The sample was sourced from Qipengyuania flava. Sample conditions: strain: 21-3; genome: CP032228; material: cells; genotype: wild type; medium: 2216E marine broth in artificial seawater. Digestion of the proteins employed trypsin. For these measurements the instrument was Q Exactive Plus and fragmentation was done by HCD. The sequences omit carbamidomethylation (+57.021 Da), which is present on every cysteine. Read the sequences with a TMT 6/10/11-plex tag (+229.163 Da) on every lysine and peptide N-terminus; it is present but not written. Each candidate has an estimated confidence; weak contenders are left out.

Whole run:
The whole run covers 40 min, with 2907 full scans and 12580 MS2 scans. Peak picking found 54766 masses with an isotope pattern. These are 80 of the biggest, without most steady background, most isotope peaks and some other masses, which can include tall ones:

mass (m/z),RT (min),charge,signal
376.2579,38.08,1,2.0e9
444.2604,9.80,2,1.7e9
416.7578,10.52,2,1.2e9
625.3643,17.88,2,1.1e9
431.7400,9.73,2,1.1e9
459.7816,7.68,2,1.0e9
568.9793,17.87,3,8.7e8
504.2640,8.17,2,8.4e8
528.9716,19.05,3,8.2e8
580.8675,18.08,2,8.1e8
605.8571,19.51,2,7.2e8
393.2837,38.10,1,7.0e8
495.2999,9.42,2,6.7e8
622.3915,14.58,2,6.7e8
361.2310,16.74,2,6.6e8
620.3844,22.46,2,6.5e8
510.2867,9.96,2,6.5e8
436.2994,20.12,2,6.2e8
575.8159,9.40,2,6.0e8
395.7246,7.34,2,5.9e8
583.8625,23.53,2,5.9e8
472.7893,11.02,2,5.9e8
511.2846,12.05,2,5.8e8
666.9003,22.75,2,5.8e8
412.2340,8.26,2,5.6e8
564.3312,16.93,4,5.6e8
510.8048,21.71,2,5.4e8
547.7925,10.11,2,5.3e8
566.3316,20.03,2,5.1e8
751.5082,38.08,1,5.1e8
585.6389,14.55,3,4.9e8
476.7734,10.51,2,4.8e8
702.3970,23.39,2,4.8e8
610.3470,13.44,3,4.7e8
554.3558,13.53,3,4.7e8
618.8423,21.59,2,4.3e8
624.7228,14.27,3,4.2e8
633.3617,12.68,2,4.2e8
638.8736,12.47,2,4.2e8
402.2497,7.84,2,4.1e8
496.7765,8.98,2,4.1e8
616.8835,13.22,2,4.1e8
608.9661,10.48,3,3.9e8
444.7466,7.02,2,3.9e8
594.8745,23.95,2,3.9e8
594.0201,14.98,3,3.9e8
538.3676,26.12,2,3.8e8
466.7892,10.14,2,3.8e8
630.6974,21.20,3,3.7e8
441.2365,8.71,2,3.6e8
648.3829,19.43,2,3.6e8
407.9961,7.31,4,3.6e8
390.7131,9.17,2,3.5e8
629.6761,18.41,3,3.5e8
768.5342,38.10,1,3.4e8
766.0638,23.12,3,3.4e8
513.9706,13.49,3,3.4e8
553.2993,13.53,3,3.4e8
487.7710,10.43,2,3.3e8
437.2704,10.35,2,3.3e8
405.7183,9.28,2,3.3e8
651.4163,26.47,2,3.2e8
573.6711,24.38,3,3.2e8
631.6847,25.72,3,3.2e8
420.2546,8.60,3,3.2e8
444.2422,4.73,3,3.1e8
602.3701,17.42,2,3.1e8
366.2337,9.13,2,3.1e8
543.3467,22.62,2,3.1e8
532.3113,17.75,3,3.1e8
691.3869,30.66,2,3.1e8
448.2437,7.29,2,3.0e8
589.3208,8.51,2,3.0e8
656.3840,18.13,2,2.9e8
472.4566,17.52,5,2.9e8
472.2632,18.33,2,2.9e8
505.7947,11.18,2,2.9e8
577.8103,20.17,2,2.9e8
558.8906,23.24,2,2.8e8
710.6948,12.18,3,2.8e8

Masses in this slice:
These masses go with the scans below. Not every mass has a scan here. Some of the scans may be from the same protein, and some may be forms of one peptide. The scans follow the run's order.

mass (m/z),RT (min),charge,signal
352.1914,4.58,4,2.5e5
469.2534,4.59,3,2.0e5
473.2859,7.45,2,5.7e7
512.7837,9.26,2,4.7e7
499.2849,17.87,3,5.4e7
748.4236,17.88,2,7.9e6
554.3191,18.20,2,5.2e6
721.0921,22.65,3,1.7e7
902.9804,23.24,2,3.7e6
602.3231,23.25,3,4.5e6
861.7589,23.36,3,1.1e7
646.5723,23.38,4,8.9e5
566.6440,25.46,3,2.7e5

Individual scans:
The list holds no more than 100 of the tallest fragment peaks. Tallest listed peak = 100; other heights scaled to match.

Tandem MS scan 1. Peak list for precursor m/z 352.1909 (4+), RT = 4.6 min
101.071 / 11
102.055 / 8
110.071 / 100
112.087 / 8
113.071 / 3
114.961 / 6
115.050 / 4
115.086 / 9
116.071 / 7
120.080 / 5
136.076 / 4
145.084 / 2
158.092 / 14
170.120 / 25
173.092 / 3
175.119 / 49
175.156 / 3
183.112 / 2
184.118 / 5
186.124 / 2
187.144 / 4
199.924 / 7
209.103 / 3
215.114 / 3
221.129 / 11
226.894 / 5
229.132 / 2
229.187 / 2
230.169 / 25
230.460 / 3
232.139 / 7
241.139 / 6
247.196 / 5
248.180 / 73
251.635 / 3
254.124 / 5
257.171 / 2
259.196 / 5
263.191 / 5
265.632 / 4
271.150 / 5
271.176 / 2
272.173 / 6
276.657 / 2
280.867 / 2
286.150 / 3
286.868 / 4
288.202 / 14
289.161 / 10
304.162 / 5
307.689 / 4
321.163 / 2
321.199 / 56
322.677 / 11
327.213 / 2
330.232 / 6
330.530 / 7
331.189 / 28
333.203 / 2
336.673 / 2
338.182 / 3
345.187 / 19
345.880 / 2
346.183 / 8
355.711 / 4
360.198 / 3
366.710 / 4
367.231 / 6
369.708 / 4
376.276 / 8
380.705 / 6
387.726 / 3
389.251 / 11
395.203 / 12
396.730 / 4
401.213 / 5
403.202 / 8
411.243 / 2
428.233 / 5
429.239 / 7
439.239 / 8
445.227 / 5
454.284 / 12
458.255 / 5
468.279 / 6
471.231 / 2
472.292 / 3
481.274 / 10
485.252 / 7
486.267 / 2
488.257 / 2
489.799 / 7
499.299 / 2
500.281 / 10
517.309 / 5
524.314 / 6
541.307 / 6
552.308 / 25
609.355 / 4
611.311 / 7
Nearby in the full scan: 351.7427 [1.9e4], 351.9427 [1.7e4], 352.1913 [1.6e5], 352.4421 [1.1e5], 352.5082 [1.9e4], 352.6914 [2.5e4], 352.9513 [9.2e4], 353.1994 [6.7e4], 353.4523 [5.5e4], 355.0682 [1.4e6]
Putative IDs:
1. HNAHAEQTLR: secure, 99%
Annotation: y_1 = 175.119, y_2 = 288.202, y_3 = 389.251, y_4 = 517.309, b_1 = 367.231, b_1++ = 184.118, b_2 = 481.274, b_2++ = 241.139, b_3 = 552.308, b_3++ = 276.657, b_4++ = 345.187, b_4+++ = 230.460, b_5++ = 380.705, b_6++ = 445.227, y_1-NH3 = 158.092, y_2-NH3 = 271.176, y_3-H2O++ = 186.124, y_4-H2O = 499.299, y_4-NH3 = 500.281, b_4-NH3++ = 336.673, a_3 = 524.314, Imm-Q = 101.071, Imm-E = 102.055, Imm-H = 110.071, Imm-R-NH3 = 112.087, tag ion = 230.169

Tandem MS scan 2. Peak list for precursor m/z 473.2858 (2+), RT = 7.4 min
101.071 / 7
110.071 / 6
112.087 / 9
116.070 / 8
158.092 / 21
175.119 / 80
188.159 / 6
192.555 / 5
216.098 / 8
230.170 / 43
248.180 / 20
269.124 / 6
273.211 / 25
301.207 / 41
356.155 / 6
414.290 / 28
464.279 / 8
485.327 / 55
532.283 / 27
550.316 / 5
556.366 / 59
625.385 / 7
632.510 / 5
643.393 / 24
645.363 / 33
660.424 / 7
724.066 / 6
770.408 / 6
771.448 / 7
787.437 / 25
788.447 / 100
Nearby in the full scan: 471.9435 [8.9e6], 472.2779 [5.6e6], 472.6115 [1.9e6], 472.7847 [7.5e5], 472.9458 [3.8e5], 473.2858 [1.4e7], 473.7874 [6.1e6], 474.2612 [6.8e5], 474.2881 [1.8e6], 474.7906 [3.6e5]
Putative IDs:
1. AIAASQR: favoured, 75%
2. ALAASQR: outside chance, 25%
Mass alone cannot separate the I and L versions.
Annotation (top candidate): y_1 = 175.119, y_5 = 532.283, y_6 = 645.363, b_1 = 301.207, b_2 = 414.290, b_3 = 485.327, b_4 = 556.366, b_5 = 643.393, b_6 = 771.448, y_1-NH3 = 158.092, b_5-H2O = 625.385, a_1 = 273.211, precursor-H2O++ = 464.279, int SQ = 216.098, Imm-Q = 101.071, Imm-R-NH3 = 112.087, tag ion = 230.170

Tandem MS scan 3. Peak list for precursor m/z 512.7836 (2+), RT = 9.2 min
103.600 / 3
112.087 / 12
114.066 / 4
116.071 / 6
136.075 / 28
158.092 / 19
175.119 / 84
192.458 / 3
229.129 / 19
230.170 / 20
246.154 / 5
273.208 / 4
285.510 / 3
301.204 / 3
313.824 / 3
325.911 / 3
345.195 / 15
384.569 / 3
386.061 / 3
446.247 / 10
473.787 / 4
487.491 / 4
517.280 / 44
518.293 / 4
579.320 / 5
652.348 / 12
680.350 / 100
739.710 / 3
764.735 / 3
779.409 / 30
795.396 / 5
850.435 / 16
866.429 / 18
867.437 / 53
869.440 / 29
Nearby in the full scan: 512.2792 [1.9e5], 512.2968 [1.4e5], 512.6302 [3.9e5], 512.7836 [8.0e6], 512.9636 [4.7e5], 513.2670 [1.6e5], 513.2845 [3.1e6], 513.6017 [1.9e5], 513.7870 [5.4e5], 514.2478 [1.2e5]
Putative IDs:
1. DTAYVAR: secure, 99%
Annotation: y_1 = 175.119, y_2 = 246.154, y_5 = 579.320, b_1 = 345.195, b_2 = 446.247, b_3 = 517.280, b_4 = 680.350, b_5 = 779.409, b_6 = 850.435, y_1-NH3 = 158.092, y_2-NH3 = 229.129, a_4 = 652.348, Imm-R-NH3 = 112.087, Imm-Y = 136.075, tag ion = 230.170

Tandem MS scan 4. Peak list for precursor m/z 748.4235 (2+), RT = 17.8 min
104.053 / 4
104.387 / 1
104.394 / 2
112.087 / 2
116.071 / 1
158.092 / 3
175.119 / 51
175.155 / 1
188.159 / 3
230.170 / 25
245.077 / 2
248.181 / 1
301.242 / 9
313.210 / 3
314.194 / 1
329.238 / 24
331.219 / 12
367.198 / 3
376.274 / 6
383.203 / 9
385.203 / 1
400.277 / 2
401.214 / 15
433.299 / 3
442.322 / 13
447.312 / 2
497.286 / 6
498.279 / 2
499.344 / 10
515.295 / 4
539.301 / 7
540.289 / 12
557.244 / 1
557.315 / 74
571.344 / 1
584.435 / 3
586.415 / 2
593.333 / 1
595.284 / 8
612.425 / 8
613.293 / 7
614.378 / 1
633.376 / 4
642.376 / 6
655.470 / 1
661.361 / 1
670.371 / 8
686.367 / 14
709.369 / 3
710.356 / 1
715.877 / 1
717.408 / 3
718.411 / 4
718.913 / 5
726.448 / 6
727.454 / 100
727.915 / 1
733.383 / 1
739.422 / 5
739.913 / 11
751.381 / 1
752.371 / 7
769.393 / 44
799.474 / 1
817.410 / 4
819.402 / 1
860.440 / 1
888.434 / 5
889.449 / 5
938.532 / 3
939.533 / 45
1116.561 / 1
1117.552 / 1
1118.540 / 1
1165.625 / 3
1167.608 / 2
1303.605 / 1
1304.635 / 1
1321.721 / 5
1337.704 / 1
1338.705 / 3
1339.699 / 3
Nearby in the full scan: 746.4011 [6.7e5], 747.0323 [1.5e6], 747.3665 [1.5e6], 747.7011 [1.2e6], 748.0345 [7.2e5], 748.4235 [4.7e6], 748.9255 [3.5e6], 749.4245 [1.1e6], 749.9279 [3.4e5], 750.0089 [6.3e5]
Putative IDs:
1. VLGIDPDPERR: secure, 99%
Annotation: y_1 = 175.119, y_2 = 331.219, y_4 = 557.315, y_6 = 769.393, y_6++ = 385.203, y_10 = 1167.608, b_1 = 329.238, b_2 = 442.322, b_3 = 499.344, b_4 = 612.425, b_5 = 727.454, b_7 = 939.533, b_9 = 1165.625, b_10 = 1321.721, y_1-NH3 = 158.092, y_2-H2O = 313.210, y_2-NH3 = 314.194, y_4-H2O = 539.301, y_4-NH3 = 540.289, y_6-H2O = 751.381, y_6-NH3 = 752.371, a_1 = 301.242, a_4 = 584.435, precursor-H2O++ = 739.422, precursor-NH3++ = 739.913, int PER = 383.203, int PDPER = 595.284, Imm-R-NH3 = 112.087, tag ion = 230.170

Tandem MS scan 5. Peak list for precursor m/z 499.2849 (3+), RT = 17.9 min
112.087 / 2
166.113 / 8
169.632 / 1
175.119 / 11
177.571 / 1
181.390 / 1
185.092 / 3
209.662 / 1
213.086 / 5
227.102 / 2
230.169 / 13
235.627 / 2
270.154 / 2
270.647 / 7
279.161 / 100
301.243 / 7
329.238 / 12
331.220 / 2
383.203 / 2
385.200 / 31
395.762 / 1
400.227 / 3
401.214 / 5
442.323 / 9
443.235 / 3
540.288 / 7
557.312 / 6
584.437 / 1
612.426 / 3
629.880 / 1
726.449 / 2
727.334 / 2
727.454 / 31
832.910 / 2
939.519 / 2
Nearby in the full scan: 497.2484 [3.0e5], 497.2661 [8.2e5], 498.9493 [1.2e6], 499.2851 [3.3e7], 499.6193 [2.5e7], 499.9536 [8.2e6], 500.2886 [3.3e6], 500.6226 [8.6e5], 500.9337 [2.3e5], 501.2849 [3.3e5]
The same neutral mass as scan 4, at another charge and at about the same time. Shared peaks include that scan's b_1, b_2, b_4, b_5, y_1, y_2, y_4 and y_6++.
Putative IDs:
1. VLGIDPDPERR: secure, 99%
Annotation: y_1 = 175.119, y_2 = 331.220, y_2++ = 166.113, y_4 = 557.312, y_4++ = 279.161, y_6++ = 385.200, b_1 = 329.238, b_2 = 442.323, b_4 = 612.426, b_5 = 727.454, y_3-NH3 = 443.235, y_4-NH3 = 540.288, y_4-H2O++ = 270.154, y_4-NH3++ = 270.647, a_1 = 301.243, int DP-CO = 185.092, int DP = 213.086, int PE = 227.102, int PER = 383.203, Imm-R-NH3 = 112.087, tag ion = 230.169

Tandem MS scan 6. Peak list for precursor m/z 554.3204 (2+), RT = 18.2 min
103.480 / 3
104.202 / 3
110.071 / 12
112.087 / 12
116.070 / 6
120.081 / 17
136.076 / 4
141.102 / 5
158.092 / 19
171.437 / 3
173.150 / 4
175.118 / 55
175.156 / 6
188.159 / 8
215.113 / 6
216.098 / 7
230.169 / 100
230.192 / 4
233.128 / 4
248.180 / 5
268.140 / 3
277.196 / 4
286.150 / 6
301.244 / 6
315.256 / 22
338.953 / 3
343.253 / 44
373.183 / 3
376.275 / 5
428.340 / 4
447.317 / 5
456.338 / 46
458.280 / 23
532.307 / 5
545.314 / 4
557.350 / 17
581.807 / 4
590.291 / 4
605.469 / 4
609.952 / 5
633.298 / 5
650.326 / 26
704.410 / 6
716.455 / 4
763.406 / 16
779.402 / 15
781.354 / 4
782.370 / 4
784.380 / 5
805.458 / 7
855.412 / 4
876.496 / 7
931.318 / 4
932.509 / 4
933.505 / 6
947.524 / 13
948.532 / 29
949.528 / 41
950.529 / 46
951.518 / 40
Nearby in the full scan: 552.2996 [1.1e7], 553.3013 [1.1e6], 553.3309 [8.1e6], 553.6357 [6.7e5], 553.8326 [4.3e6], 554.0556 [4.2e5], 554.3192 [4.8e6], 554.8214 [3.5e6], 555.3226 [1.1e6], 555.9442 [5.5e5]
Putative IDs:
1. VEVFTAGR: probable, 90%
Annotation: y_1 = 175.118, y_7 = 779.402, b_2 = 458.280, b_3 = 557.350, b_4 = 704.410, b_5 = 805.458, b_6 = 876.496, y_1-NH3 = 158.092, y_2-NH3 = 215.113, y_3-NH3 = 286.150, a_1 = 301.244, precursor-H2O++ = 545.314, Imm-R-NH3 = 112.087, Imm-F = 120.081, tag ion = 230.169

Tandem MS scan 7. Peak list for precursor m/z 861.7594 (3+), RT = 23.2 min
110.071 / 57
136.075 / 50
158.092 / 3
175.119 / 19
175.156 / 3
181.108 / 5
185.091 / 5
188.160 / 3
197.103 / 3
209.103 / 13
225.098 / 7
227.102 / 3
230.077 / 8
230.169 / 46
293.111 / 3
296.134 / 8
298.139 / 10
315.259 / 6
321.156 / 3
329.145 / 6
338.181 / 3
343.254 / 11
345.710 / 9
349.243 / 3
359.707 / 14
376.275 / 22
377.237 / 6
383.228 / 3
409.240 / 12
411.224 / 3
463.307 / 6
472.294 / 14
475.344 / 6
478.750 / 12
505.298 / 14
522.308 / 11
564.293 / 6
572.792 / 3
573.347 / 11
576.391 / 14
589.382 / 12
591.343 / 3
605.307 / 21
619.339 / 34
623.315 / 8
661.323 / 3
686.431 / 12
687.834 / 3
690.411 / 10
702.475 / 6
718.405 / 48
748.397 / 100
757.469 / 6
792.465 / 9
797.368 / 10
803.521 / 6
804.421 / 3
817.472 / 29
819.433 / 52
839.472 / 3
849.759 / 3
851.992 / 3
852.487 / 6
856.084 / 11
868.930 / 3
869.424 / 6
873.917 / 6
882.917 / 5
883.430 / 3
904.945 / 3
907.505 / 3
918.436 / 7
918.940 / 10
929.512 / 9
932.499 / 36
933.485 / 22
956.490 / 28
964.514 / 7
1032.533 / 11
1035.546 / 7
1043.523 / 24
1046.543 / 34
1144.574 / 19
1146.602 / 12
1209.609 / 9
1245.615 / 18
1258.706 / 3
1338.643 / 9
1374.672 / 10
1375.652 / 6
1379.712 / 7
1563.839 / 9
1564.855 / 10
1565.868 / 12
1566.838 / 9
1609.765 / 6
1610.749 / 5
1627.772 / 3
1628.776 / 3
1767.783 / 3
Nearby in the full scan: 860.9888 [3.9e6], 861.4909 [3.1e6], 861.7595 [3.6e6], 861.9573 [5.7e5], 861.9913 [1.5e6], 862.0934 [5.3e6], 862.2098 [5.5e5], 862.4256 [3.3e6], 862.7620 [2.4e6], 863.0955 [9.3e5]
Putative IDs:
1. FQNVVDNYETTSHAPEALYR: secure, 99%
Annotation: y_1 = 175.119, y_2 = 338.181, y_4 = 522.308, y_6 = 748.397, y_7 = 819.433, y_8 = 956.490, y_8++ = 478.750, y_9 = 1043.523, y_10 = 1144.574, y_10++ = 572.792, y_11 = 1245.615, y_11++ = 623.315, y_12 = 1374.672, y_12++ = 687.834, b_1 = 377.237, b_2 = 505.298, b_3 = 619.339, b_4 = 718.405, b_5 = 817.472, b_6 = 932.499, b_7 = 1046.543, b_8 = 1209.609, b_9 = 1338.643, b_12 = 1627.772, b_13++ = 882.917, b_14++ = 918.436, y_1-NH3 = 158.092, y_2-NH3 = 321.156, b_12-H2O = 1609.765, b_12-NH3 = 1610.749, b_13-H2O++ = 873.917, a_1 = 349.243, a_3 = 591.343, a_4 = 690.411, precursor-NH3+++ = 856.084, int HA-CO = 181.108, int SH-CO = 197.103, int HA = 209.103, int SH = 225.098, int PE = 227.102, int DN = 230.077, int YE = 293.111, int SHA = 296.134, int APE = 298.139, int VDN = 329.145, int PEAL = 411.224, Imm-H = 110.071, Imm-Y = 136.075, tag ion = 230.169, b_14++ isotope = 918.940, b_12 isotope = 1628.776
Further peaks fit a co-eluting peptide: LETLAGDTDLSK/2 at m/z 860.99, with y_1 = 376.275, y_2 = 463.307, b_2 = 472.294, b_3 = 573.347, y_3 = 576.391, b_4 = 686.431, b_5 = 757.469, y_5 = 792.465, b_7 = 929.512, y_7 = 964.514, y_8 = 1035.546

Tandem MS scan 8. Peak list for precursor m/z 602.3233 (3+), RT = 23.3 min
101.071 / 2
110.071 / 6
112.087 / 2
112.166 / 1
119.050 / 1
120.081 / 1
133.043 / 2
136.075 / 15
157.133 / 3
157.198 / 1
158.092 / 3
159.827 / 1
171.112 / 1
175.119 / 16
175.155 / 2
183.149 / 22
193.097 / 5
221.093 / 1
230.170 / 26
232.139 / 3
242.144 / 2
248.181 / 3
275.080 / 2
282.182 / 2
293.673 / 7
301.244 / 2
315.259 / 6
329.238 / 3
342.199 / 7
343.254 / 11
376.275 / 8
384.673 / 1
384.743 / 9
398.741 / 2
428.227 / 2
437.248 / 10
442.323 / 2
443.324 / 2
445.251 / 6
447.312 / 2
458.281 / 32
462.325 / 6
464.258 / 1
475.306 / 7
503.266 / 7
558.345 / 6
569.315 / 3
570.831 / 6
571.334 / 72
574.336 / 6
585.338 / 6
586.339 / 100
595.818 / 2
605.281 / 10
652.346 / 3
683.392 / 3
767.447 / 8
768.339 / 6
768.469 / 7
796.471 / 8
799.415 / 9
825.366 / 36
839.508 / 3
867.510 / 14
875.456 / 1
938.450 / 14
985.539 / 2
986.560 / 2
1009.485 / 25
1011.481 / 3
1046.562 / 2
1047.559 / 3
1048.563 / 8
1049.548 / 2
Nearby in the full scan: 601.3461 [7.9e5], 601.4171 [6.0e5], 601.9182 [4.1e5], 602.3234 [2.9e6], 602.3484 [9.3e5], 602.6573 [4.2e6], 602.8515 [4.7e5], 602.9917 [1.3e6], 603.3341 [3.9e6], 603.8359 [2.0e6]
Putative IDs:
1. LDQPIALGYCNVGR: secure, 99%
Annotation: y_1 = 175.119, y_2 = 232.139, y_4 = 445.251, y_5 = 605.281, y_6 = 768.339, y_6++ = 384.673, y_7 = 825.366, y_8 = 938.450, y_9 = 1009.485, b_1 = 343.254, b_2 = 458.281, b_3 = 586.339, b_4 = 683.392, b_5 = 796.471, b_6 = 867.510, y_1-NH3 = 158.092, y_4-NH3 = 428.227, b_3-NH3 = 569.315, a_1 = 315.259, a_3 = 558.345, int LG = 171.112, int GY-CO = 193.097, int GY = 221.093, int CN = 275.080, int PIA = 282.182, Imm-Q = 101.071, Imm-R-NH3 = 112.087, Imm-C(cam) = 133.043, Imm-Y = 136.075, tag ion = 230.170

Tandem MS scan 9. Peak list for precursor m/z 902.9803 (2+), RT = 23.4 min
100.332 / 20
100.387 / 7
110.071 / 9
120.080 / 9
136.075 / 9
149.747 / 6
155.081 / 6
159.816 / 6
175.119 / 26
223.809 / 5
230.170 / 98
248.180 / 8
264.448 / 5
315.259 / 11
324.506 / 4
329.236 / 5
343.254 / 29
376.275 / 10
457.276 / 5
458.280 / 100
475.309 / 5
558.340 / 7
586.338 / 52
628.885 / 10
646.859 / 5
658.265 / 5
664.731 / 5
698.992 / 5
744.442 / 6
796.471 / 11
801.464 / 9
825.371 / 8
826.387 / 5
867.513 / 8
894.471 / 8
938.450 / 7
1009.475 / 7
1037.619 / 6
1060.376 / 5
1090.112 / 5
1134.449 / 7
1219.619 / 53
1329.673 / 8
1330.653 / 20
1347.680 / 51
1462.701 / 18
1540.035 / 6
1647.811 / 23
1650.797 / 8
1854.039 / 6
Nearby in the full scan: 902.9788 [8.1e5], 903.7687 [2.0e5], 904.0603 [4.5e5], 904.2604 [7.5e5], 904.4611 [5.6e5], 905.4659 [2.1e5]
Same neutral mass as scan 8, at another charge and at about the same time. Recurring here: that scan's b_1, b_2, b_3, b_5, b_6, y_1, y_7 and y_8.
Putative IDs:
1. LDQPIALGYCNVGR: secure, 99%
Annotation: y_1 = 175.119, y_7 = 825.371, y_8 = 938.450, y_11 = 1219.619, y_12 = 1347.680, y_13 = 1462.701, b_1 = 343.254, b_2 = 458.280, b_3 = 586.338, b_5 = 796.471, b_6 = 867.513, b_8 = 1037.619, y_12-NH3 = 1330.653, a_1 = 315.259, a_3 = 558.340, precursor-NH3++ = 894.471, Imm-Y = 136.075, tag ion = 230.170

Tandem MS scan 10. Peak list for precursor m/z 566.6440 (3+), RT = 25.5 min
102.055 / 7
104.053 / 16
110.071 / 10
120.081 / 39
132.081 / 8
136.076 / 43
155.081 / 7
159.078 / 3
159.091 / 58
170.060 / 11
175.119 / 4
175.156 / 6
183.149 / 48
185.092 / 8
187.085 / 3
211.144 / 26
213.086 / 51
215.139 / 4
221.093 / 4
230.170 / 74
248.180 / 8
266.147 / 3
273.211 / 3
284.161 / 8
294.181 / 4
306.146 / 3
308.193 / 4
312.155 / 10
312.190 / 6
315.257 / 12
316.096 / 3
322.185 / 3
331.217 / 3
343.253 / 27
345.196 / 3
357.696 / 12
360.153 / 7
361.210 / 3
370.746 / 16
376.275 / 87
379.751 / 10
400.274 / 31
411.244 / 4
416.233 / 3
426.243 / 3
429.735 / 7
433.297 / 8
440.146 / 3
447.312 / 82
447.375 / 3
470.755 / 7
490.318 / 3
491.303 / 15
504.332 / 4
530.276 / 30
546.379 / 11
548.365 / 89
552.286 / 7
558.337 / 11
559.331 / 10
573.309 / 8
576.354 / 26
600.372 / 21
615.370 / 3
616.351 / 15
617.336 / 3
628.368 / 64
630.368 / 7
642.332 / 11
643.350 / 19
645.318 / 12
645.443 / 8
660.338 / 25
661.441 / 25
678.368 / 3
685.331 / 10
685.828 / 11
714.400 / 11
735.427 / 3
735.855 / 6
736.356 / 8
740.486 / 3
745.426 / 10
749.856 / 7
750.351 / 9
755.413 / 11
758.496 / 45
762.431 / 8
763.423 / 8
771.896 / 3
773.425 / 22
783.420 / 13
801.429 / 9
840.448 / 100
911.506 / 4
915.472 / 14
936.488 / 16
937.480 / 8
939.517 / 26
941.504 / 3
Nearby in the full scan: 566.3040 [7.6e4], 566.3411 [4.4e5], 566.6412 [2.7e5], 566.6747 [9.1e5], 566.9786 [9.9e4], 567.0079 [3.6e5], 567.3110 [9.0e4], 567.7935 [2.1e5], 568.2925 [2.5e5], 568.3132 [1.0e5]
Putative IDs:
1. DVESLYWEAK: secure, 99%
Annotation: y_1 = 376.275, y_2 = 447.312, y_3 = 576.354, y_4 = 762.431, b_1 = 345.196, b_3 = 573.309, b_4 = 660.338, b_5 = 773.425, b_6 = 936.488, y_3-H2O = 558.337, y_3-NH3 = 559.331, b_4-H2O = 642.332, b_5-H2O = 755.413, a_5 = 745.426, Imm-E = 102.055, Imm-Y = 136.076, Imm-W = 159.091, tag ion = 230.170
Further peaks fit a co-eluting peptide: IGPMPDVPLTAK/3 at m/z 566.34, with b_2 = 400.274, b_4 = 628.368, y_4 = 661.441, y_5 = 758.496, b_6 = 840.448, b_7 = 939.517

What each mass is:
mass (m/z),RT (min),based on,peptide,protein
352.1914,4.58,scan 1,HNAHAEQTLR,Dehydrogenase (A0A5P6NDN0)
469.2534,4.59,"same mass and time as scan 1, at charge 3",HNAHAEQTLR,Dehydrogenase (A0A5P6NDN0)
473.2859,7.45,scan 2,AIAASQR (I or L uncertain),bamD
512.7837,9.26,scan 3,DTAYVAR,bamD
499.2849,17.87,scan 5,VLGIDPDPERR,Dehydrogenase (A0A5P6NDN0)
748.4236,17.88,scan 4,VLGIDPDPERR,Dehydrogenase (A0A5P6NDN0)
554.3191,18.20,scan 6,VEVFTAGR,Dehydrogenase (A0A5P6NDN0)
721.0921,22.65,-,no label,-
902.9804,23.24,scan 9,LDQPIALGYCNVGR,Dehydrogenase (A0A5P6NDN0)
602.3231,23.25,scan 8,LDQPIALGYCNVGR,Dehydrogenase (A0A5P6NDN0)
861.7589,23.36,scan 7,FQNVVDNYETTSHAPEALYR,bamD
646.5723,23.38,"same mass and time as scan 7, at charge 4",FQNVVDNYETTSHAPEALYR,bamD
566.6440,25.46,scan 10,DVESLYWEAK,bamD

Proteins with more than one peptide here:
- Scans 1, 4, 5, 6, 8 and 9: 4 peptides of Dehydrogenase (D0Y83_12455, A0A5P6NDN0, Qipengyuania flava). These scans cover residues 87-100, 191-201, 465-474 and 632-639 of its 709 residues.
- Scans 2, 3, 7 and 10: 4 peptides of Outer membrane protein assembly factor BamD (bamD, A0A222ETW3, Qipengyuania flava). These scans cover residues 36-52, 100-106 and 200-219 of its 267 residues.